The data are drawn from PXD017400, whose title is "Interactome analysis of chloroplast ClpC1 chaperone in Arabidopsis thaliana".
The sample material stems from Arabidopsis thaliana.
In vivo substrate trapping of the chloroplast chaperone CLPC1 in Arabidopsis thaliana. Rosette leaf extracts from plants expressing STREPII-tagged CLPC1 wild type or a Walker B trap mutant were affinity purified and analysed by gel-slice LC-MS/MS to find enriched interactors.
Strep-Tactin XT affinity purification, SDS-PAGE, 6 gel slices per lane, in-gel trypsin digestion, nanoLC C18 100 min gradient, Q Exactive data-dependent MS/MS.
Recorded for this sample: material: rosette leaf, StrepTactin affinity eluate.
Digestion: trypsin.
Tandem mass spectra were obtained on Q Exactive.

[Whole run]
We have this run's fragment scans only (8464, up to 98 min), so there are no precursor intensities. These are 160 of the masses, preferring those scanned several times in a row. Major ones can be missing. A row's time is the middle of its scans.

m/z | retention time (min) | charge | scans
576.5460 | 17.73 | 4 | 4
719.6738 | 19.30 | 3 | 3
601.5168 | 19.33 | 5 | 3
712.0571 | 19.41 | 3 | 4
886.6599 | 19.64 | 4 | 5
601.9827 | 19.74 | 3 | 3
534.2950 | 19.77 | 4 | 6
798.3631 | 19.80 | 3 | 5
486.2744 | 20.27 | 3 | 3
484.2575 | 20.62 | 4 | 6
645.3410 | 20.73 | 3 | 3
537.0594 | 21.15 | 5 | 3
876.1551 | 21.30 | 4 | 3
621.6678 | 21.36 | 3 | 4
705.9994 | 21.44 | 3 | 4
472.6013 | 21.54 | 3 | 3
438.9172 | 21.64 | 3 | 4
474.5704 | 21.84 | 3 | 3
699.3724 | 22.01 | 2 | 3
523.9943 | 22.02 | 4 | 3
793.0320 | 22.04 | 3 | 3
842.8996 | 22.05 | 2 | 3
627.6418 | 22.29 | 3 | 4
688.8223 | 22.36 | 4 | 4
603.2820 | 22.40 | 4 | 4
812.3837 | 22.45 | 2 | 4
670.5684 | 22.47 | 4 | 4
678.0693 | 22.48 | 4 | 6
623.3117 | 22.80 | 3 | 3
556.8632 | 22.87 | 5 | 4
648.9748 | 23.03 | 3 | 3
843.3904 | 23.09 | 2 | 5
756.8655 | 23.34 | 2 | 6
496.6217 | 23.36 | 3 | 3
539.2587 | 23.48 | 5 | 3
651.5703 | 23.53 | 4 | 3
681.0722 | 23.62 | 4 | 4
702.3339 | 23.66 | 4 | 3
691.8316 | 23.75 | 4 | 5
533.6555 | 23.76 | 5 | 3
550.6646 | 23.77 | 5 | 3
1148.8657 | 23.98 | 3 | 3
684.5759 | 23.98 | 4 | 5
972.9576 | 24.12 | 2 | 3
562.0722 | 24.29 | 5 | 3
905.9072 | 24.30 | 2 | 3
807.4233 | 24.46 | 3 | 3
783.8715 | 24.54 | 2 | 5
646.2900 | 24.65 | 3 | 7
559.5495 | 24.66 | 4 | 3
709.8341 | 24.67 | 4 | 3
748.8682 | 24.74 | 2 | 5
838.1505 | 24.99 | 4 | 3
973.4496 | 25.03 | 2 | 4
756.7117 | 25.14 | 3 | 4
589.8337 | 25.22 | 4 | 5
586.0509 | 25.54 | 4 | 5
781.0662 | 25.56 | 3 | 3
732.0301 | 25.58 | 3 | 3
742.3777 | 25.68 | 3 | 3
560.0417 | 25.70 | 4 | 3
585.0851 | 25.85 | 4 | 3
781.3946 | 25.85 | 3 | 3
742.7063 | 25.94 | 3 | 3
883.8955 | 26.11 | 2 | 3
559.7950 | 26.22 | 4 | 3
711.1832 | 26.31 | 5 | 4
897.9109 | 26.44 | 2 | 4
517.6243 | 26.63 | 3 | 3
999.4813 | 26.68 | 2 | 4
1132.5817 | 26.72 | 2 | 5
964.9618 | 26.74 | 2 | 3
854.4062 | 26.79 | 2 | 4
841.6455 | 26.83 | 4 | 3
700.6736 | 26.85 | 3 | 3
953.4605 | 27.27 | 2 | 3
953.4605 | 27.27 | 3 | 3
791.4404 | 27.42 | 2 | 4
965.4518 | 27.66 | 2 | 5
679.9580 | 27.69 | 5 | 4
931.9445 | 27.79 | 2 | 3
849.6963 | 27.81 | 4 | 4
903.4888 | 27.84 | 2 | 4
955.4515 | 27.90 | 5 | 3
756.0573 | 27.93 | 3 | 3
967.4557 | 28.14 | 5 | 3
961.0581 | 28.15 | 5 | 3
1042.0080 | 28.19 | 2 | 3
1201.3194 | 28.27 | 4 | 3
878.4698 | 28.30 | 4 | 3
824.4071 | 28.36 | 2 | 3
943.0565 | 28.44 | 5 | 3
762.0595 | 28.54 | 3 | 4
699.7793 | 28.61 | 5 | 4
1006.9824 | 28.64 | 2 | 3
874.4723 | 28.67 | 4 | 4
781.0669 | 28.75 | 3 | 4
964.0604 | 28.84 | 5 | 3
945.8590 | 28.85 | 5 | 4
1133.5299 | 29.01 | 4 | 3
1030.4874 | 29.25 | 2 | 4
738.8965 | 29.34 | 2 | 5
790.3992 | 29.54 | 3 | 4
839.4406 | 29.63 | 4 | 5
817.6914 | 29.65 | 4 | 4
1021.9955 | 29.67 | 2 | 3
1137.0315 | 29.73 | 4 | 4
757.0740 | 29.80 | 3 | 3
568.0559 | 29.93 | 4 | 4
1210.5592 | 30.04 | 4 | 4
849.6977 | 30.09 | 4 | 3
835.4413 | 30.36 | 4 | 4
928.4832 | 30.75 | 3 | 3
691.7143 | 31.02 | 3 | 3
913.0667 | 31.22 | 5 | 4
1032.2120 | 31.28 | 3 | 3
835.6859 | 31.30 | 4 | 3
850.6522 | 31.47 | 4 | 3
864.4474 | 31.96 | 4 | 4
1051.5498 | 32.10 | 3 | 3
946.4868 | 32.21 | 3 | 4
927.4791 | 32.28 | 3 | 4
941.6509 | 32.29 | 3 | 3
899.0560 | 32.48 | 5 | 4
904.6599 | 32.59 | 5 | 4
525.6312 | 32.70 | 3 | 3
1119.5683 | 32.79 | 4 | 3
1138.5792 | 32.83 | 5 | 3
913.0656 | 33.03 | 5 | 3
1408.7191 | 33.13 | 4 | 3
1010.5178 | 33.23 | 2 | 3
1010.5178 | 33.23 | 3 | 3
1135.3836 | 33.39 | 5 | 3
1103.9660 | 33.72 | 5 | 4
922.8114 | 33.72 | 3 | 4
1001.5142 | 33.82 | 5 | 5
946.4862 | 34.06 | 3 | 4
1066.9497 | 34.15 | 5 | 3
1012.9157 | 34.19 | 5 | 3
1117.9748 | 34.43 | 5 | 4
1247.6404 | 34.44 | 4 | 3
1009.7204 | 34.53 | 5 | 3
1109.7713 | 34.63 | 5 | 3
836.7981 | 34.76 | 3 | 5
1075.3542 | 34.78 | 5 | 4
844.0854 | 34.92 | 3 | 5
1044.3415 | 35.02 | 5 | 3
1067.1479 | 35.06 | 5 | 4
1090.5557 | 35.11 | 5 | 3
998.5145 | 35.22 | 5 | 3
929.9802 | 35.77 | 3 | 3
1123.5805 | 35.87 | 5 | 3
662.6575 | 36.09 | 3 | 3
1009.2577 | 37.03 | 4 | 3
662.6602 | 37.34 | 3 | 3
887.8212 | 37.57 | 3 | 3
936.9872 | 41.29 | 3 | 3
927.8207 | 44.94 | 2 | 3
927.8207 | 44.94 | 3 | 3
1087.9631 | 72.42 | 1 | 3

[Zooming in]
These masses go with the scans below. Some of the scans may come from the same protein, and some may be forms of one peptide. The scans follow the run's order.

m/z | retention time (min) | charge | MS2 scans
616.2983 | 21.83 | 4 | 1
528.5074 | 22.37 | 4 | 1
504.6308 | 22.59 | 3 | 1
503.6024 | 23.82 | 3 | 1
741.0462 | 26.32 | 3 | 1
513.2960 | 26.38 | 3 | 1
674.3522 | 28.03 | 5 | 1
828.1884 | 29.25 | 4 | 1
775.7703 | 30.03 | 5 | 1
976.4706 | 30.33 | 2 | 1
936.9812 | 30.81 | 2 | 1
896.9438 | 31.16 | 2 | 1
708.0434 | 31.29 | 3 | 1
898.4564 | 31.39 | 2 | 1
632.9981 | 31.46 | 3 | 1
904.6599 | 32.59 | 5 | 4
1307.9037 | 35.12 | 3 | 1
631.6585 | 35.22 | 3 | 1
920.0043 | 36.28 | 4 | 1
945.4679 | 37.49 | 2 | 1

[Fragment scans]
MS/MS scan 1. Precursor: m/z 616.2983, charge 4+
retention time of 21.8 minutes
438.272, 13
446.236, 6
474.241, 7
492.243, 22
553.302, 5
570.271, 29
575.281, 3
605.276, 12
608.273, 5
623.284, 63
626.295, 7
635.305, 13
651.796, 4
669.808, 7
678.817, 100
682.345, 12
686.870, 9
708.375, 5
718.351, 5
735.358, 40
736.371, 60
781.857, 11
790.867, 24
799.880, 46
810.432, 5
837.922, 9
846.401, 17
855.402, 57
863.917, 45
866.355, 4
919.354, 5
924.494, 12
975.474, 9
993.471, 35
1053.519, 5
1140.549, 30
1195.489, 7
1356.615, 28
Call: KTFDMIQEISESENKEDYKK - 99%
Source protein: Heat shock protein 90-5, chloroplastic (HSP90-5, Q9SIF2)
Ions assigned: 438.27 (y3), 474.24 (b4-H2O), 492.24 (b4), 553.30 (y4), 605.28 (b5-H2O), 623.28 (b5), 626.30 (y10-H2O++), 635.31 (y10++), 669.81 (y11-H2O++), 678.82 (y11++), 682.35 (y5), 708.38 (a6), 718.35 (b6-H2O), 735.36 (y12++), 736.37 (b6), 790.87 (y13-H2O++), 799.88 (y13++), 810.43 (y6), 855.40 (y14-NH3++), 863.92 (y14++), 924.49 (y7), 975.47 (b8-H2O), 993.47 (b8), 1053.52 (y8), 1140.55 (y9), 1356.62 (y11)

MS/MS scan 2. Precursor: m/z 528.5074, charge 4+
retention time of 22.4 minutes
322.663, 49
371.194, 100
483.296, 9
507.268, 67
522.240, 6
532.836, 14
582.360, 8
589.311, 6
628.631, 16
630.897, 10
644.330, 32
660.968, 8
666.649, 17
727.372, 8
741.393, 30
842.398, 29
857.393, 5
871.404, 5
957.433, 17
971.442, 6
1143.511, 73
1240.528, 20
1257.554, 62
Call: LNWDDRAVVADDPHFQGR - 90%
Source protein: Alpha-amylase 3, chloroplastic (AMY3, Q94A41)
Ions assigned: 322.66 (y5++), 371.19 (y6++), 507.27 (y4), 628.63 (y16+++), 644.33 (y5), 666.65 (y17+++), 741.39 (y6), 871.40 (b7), 971.44 (y8)

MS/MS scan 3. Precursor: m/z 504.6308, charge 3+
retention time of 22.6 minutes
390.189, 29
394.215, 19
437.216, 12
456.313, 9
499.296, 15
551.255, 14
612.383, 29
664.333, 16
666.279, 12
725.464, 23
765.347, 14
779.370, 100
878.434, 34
Call: GIHTLHQLLNLPR - 90%
Source protein: DExH-box ATP-dependent RNA helicase DExH14 (BRR2C, Q9FNQ1)
Ions assigned: 394.22 (b7++), 499.30 (y4), 612.38 (y5), 725.46 (y6)

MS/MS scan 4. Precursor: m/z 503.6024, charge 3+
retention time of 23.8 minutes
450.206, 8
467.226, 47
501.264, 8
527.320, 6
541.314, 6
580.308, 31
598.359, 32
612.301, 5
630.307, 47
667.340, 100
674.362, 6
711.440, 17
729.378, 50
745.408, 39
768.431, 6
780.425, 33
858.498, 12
Call: SGKVEEVLSLYER - 99%
Source protein: Pentatricopeptide repeat-containing protein At5g46580, chloroplastic (At5g46580, Q9LS25)
Ions assigned: 467.23 (y3), 501.26 (b5), 580.31 (y4), 612.30 (b6-H2O), 630.31 (b6), 667.34 (y5), 674.36 (y11-NH3++), 729.38 (b7), 780.43 (y6)

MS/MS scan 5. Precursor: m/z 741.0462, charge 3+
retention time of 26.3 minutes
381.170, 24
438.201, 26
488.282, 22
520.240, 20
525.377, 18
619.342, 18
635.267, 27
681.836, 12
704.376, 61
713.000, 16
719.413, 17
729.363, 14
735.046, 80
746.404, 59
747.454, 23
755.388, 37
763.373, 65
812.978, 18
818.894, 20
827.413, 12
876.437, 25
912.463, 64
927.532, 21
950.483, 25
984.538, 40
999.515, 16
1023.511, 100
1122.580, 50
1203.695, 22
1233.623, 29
Call: QPTAGLQFQQVFLKDTDER - 90%
Source protein: Stromal processing peptidase, chloroplastic (SPP, Q9FIH8)
Ions assigned: 381.17 (b4-NH3), 438.20 (b5-NH3), 520.24 (y4), 635.27 (y5), 735.05 (p-H2O+++), 763.37 (y6), 818.89 (y13-NH3++), 827.41 (y13++), 876.44 (y7), 912.46 (y15++), 950.48 (b17-H2O++), 1023.51 (y8), 1122.58 (y9), 1233.62 (y10-NH3)

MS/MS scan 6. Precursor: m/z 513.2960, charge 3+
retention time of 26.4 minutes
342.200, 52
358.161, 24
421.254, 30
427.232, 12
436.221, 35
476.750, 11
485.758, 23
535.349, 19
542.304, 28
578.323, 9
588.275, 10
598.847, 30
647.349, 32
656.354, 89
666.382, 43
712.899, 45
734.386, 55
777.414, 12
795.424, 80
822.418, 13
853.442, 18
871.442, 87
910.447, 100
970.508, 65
Call: LLDLIVHSLYSHK - 99%
Source protein: Heat shock protein 90-5, chloroplastic (HSP90-5, Q9SIF2)
Ions assigned: 342.20 (b3), 436.22 (y7++), 476.75 (y8-H2O++), 485.76 (y8++), 542.30 (y9++), 598.85 (y10++), 647.35 (y5), 656.35 (y11++), 712.90 (y12++), 734.39 (y6), 853.44 (y7-H2O), 871.44 (y7), 970.51 (y8)

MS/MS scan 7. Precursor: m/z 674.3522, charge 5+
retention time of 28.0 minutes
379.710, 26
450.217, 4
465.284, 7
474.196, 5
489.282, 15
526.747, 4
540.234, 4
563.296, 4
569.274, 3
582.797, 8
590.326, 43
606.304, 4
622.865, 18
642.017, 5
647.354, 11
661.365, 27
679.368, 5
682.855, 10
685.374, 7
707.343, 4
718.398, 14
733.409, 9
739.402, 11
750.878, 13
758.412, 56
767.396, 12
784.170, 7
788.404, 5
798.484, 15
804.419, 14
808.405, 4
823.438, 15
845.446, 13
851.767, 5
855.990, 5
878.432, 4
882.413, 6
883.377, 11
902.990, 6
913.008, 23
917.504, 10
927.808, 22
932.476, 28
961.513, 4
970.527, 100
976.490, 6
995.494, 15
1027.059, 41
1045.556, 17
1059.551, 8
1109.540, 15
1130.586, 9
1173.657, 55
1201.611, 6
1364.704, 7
Call: (ac)-IITHPNFNGNTLDNDIM(ox)LIKLSSPATLNSR - 70% / IITHPNFNGNTLDNDIM(ox)LIK(ac)LSSPATLNSR - 20%
Source protein: Trypsin (P00761, Sus scrofa), a common contaminant
Ions assigned (first sequence): 379.71 (y7++), 489.28 (y4), 590.33 (y5), 661.37 (y6), 682.86 (b12++), 718.40 (b6), 758.41 (y7), 845.45 (y8), 932.48 (y9), 1045.56 (y10), 1173.66 (y11), 1364.70 (b12)

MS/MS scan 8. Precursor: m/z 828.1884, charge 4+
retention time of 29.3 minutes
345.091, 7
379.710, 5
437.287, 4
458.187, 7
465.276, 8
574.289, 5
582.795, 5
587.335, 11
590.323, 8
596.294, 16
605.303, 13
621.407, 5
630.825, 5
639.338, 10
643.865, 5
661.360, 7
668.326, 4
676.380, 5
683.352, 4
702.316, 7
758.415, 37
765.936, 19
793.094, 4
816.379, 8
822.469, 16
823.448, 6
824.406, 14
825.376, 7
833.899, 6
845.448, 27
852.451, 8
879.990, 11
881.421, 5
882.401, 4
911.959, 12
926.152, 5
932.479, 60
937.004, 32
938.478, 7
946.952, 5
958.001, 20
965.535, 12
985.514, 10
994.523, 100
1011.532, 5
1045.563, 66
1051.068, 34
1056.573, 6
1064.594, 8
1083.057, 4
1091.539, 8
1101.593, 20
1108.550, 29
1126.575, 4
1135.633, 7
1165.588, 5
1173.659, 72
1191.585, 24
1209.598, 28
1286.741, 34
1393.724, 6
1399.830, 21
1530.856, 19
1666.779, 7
Call: IITHPNFNGNTLDNDIMLIKLSSPATLNSR - 99%
Source protein: Trypsin (P00761, Sus scrofa), a common contaminant
Ions assigned: 379.71 (y7++), 437.29 (a4), 458.19 (internal LDND), 465.28 (b4), 587.34 (y11++), 590.32 (y5), 596.29 (b11-H2O++), 605.30 (b11++), 643.87 (y12++), 661.36 (y6), 676.38 (b6), 758.42 (y7), 765.94 (y14++), 822.47 (y15++), 823.45 (b7), 825.38 (b15-NH3++), 833.90 (b15++), 845.45 (y8), 879.99 (y16++), 881.42 (b16-H2O++), 932.48 (y9), 937.00 (y17++), 946.95 (b17-H2O++), 985.51 (y18-H2O++), 994.52 (b9), 1045.56 (y10), 1051.07 (y19++), 1091.54 (b10-NH3), 1101.59 (y20++), 1108.55 (b10), 1173.66 (y11), 1191.59 (b11-H2O), 1209.60 (b11), 1286.74 (y12), 1399.83 (y13), 1530.86 (y14), 1666.78 (b15)

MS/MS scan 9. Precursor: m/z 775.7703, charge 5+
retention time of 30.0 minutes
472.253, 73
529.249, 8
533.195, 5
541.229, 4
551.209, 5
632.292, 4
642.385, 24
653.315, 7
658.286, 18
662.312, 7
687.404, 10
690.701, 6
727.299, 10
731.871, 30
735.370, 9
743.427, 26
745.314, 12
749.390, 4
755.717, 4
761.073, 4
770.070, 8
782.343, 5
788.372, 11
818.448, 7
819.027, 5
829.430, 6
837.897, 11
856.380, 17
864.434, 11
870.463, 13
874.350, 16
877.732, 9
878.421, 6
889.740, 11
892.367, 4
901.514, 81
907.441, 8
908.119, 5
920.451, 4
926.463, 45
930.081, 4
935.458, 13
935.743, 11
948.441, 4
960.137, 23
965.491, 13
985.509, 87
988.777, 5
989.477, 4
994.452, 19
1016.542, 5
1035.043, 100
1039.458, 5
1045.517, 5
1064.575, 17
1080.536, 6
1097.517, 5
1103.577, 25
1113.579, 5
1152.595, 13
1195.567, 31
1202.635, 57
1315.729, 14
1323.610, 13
Call: no reliable match

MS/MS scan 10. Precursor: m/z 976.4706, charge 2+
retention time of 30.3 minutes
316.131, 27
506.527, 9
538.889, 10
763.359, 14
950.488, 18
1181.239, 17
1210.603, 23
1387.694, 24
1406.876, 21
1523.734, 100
Call: WEIPSEPYPEETSLFK - 90%
Source protein: Alpha-amylase 3, chloroplastic (AMY3, Q94A41)
Ions assigned: 316.13 (b2), 950.49 (y8), 1210.60 (y10), 1523.73 (y13)

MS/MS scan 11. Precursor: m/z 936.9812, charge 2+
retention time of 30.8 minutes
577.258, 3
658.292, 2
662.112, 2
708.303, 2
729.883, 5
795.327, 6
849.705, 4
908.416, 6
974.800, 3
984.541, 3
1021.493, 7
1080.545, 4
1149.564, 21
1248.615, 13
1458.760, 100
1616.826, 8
Call: NAAGTPLVQILSMSEGER - 99%
Source protein: DNA gyrase subunit A, chloroplastic/mitochondrial (GYRA, Q9CAF6)
Ions assigned: 577.26 (y5), 708.30 (y6), 729.88 (y13++), 795.33 (y7), 908.42 (y8), 1021.49 (y9), 1149.56 (y10), 1248.62 (y11), 1458.76 (y13), 1616.83 (y15)

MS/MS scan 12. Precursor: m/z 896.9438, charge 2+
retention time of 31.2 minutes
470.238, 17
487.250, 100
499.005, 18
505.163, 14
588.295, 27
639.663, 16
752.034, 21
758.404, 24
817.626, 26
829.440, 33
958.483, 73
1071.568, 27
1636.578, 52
Call: SLFNEMLEAGLTPNEK - 90%
Source protein: Pentatricopeptide repeat-containing protein At5g46580, chloroplastic (At5g46580, Q9LS25)
Ions assigned: 487.25 (y4), 588.30 (y5), 758.40 (y7), 829.44 (y8), 958.48 (y9), 1071.57 (y10)

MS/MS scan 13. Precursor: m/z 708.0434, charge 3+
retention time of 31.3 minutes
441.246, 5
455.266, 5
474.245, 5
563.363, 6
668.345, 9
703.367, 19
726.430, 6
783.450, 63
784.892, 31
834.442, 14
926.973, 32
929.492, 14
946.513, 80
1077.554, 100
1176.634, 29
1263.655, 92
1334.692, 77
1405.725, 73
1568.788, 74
Call: LGVGQVYAASVMYGYFLKR - 99%
Source protein: Alanine-tRNA ligase, putative (DUF760) (At1g48450, Q9LP80)
Ions assigned: 455.27 (b5), 563.36 (y4), 703.37 (y12++), 726.43 (y5), 783.45 (y6), 784.89 (y13++), 834.44 (y14++), 926.97 (y16++), 929.49 (y7-NH3), 1077.55 (y8), 1176.63 (y9), 1263.66 (y10), 1334.69 (y11), 1405.73 (y12), 1568.79 (y13)

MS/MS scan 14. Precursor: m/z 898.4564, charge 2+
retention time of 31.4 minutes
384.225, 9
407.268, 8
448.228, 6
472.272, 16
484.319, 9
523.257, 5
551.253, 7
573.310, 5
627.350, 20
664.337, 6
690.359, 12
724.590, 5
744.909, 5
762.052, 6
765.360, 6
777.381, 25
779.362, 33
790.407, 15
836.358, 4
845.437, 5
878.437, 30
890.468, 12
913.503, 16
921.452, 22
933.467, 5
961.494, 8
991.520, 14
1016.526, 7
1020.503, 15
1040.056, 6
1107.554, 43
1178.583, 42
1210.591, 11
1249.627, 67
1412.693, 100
Call: VGQVYAASVMYGYFLK - 99%
Source protein: Alanine-tRNA ligase, putative (DUF760) (At1g48450, Q9LP80)
Ions assigned: 384.23 (b4), 407.27 (y3), 627.35 (y5), 790.41 (y6), 921.45 (y7), 1107.55 (y9), 1178.58 (y10), 1249.63 (y11), 1412.69 (y12)
Probable co-eluting peptide: LGEHNIDVLEGNEQFINAAKIITHPNFNGNTLDNDIM(ox)LIK/5 at m/z 899.06, with 551.25 (b5), 664.34 (b6), 779.36 (b7), 878.44 (b8), 991.52 (b9)

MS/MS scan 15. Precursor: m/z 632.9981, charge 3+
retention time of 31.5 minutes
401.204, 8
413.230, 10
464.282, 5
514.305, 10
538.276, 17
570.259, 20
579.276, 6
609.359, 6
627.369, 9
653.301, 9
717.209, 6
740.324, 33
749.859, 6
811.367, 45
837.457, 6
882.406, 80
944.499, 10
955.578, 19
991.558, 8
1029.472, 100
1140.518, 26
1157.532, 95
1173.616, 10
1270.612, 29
Call: LTALDLIQFAASDEHPR - 99%
Source protein: DExH-box ATP-dependent RNA helicase DExH14 (BRR2C, Q9FNQ1)
Ions assigned: 401.20 (internal TALD), 538.28 (y4), 570.26 (y10-H2O++), 579.28 (y10++), 609.36 (b6-H2O), 627.37 (b6), 653.30 (y5), 740.32 (y6), 749.86 (y13++), 811.37 (y7), 882.41 (y8), 1029.47 (y9), 1157.53 (y10), 1270.61 (y11)

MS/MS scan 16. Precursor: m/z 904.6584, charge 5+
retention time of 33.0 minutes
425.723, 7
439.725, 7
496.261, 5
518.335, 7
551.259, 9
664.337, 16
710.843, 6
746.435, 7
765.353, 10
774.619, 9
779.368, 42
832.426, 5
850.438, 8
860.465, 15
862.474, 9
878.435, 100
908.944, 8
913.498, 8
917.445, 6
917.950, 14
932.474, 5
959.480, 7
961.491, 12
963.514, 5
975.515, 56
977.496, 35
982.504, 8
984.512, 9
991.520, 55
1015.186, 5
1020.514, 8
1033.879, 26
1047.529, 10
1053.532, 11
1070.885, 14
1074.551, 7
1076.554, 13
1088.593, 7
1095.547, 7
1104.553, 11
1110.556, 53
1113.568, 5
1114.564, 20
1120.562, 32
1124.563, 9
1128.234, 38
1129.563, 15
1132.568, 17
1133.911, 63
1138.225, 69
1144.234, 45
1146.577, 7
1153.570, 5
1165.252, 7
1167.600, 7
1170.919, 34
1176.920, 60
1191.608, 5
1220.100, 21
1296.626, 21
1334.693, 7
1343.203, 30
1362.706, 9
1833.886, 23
Call: LGEHNIDVLEGNEQFINAAKIIT(fo)HPNFNGNTLDNDIM(ox)LIK - 20% / LGEHNIDVLEGNEQFINAAK(fo)IITHPNFNGNTLDNDIM(ox)LIK - 15% / another sequence or form - 65%
Source protein: Trypsin (P00761, Sus scrofa), a common contaminant, if the peptide is right
Ions assigned (first sequence): 439.73 (b8++), 496.26 (b9++), 551.26 (b5), 664.34 (b6), 710.84 (b13++), 779.37 (b7), 850.44 (a8), 862.47 (y7), 878.44 (b8), 908.94 (y16-H2O++), 913.50 (y8-CH4SO), 917.95 (y16++), 959.48 (y8-H2O), 977.50 (y8), 991.52 (b9), 1015.19 (b27+++), 1033.88 (y27+++), 1120.56 (b10), 1133.91 (y30+++), 1153.57 (b21++), 1176.92 (y31+++), 1191.61 (y10), 1334.69 (b24-NH3++), 1343.20 (b24++), 1362.71 (y12)

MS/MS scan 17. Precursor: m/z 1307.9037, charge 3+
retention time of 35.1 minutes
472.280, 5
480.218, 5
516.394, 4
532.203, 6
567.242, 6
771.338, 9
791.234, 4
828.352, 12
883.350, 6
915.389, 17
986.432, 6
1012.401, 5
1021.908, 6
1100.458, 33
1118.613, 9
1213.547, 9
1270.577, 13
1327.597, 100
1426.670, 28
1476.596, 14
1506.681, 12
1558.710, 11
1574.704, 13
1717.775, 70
Call: NFYEEAEETYQAVSSNQDVGSFVGGINASGGFSSDMK - 90%
Source protein: Alanine-tRNA ligase, putative (DUF760) (At1g48450, Q9LP80)
Ions assigned: 480.22 (y4), 567.24 (y5), 771.34 (y7), 828.35 (y8), 883.35 (b7), 915.39 (y9), 986.43 (y10), 1012.40 (b8), 1100.46 (y11), 1213.55 (y12), 1270.58 (y13), 1327.60 (y14), 1426.67 (y15), 1717.78 (y18)

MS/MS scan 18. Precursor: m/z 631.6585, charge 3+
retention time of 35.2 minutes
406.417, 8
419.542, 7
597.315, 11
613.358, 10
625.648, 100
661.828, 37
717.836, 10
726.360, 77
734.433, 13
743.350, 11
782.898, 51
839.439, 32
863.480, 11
Call: QSLLEEIEREFEAATK - 90%
Source protein: TSK-associating protein 1 (TSA1, F4ICX9)
Ions assigned: 597.32 (y10++), 625.65 (p-H2O+++), 661.83 (y11++), 717.84 (y12-NH3++), 726.36 (y12++), 743.35 (b12-H2O++), 782.90 (y13++), 839.44 (y14++)

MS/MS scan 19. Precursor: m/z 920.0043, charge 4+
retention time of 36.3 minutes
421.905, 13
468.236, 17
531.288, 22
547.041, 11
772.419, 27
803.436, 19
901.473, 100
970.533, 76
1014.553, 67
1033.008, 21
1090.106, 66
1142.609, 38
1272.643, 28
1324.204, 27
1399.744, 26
Call: SPVGQFLSQILVSHPHLVPAAVEQQLEQLQIDR - 90%
Source protein: Alanine-tRNA ligase, putative (DUF760) (At1g48450, Q9LP80)
Ions assigned: 531.29 (y4), 772.42 (y6), 803.44 (y21+++), 901.47 (y7), 970.53 (b18++), 1014.55 (y8), 1090.11 (b21++), 1142.61 (y9), 1399.74 (y11)

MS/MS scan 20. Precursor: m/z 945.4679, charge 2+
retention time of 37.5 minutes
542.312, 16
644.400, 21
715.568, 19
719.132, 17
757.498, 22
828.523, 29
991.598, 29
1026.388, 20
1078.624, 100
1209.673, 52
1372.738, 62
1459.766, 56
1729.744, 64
Call: EATESYMSYALSVLLGR - 99%
Source protein: DNA gyrase subunit A, chloroplastic/mitochondrial (GYRA, Q9CAF6)
Ions assigned: 757.50 (y7), 828.52 (y8), 991.60 (y9), 1078.62 (y10), 1209.67 (y11), 1372.74 (y12), 1459.77 (y13)

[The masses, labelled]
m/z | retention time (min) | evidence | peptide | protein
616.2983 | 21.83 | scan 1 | KTFDMIQEISESENKEDYKK | HSP90-5
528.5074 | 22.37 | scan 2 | LNWDDRAVVADDPHFQGR | AMY3
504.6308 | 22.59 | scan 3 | GIHTLHQLLNLPR | BRR2C
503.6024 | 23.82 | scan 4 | SGKVEEVLSLYER | At5g46580
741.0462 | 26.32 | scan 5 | QPTAGLQFQQVFLKDTDER | SPP
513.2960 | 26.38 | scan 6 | LLDLIVHSLYSHK | HSP90-5
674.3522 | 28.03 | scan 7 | (ac)-IITHPNFNGNTLDNDIM(ox)LIKLSSPATLNSR (site uncertain) | Trypsin (P00761) of Sus scrofa, a contaminant
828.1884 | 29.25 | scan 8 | IITHPNFNGNTLDNDIMLIKLSSPATLNSR | Trypsin (P00761) of Sus scrofa, a contaminant
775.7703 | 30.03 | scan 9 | unassigned | -
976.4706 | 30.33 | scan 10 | WEIPSEPYPEETSLFK | AMY3
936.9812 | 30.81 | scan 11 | NAAGTPLVQILSMSEGER | GYRA
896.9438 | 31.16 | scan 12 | SLFNEMLEAGLTPNEK | At5g46580
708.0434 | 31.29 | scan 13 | LGVGQVYAASVMYGYFLKR | Alanine-tRNA ligase, putative (DUF760) (Q9LP80)
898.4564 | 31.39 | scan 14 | VGQVYAASVMYGYFLK | Alanine-tRNA ligase, putative (DUF760) (Q9LP80)
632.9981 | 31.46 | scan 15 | LTALDLIQFAASDEHPR | BRR2C
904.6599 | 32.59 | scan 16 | LGEHNIDVLEGNEQFINAAKIIT(fo)HPNFNGNTLDNDIM(ox)LIK (only a guess) | Trypsin (P00761) of Sus scrofa, a contaminant, if the peptide is right
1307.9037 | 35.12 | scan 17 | NFYEEAEETYQAVSSNQDVGSFVGGINASGGFSSDMK | Alanine-tRNA ligase, putative (DUF760) (Q9LP80)
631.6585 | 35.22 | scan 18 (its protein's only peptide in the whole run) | QSLLEEIEREFEAATK | TSA1 (rests on one peptide)
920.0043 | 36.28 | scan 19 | SPVGQFLSQILVSHPHLVPAAVEQQLEQLQIDR | Alanine-tRNA ligase, putative (DUF760) (Q9LP80)
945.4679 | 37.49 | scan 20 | EATESYMSYALSVLLGR | GYRA

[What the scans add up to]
- Scans 1 and 6: 2 peptides of Heat shock protein 90-5, chloroplastic (HSP90-5, Q9SIF2). These scans cover residues 88-100 and 460-479 of its 780 residues.
- Scans 2 and 10: 2 peptides of Alpha-amylase 3, chloroplastic (AMY3, Q94A41). These scans cover residues 317-332 and 604-621 of its 887 residues.
- Scans 3 and 15: 2 peptides of DExH-box ATP-dependent RNA helicase DExH14 (BRR2C, Q9FNQ1). These scans cover residues 1599-1615 and 2007-2019 of its 2157 residues.
- Scans 4 and 12: 2 peptides of Pentatricopeptide repeat-containing protein At5g46580, chloroplastic (At5g46580, Q9LS25). These scans cover residues 269-281 and 347-362 of its 711 residues.
- Scans 11 and 20: 2 peptides of DNA gyrase subunit A, chloroplastic/mitochondrial (GYRA, Q9CAF6). These scans cover residues 109-125 and 675-692 of its 950 residues.
- Scans 13, 14, 17 and 19: 4 peptides of Alanine-tRNA ligase, putative (DUF760) (At1g48450, Q9LP80). These scans cover residues 90-122, 237-255 and 290-326 of its 423 residues.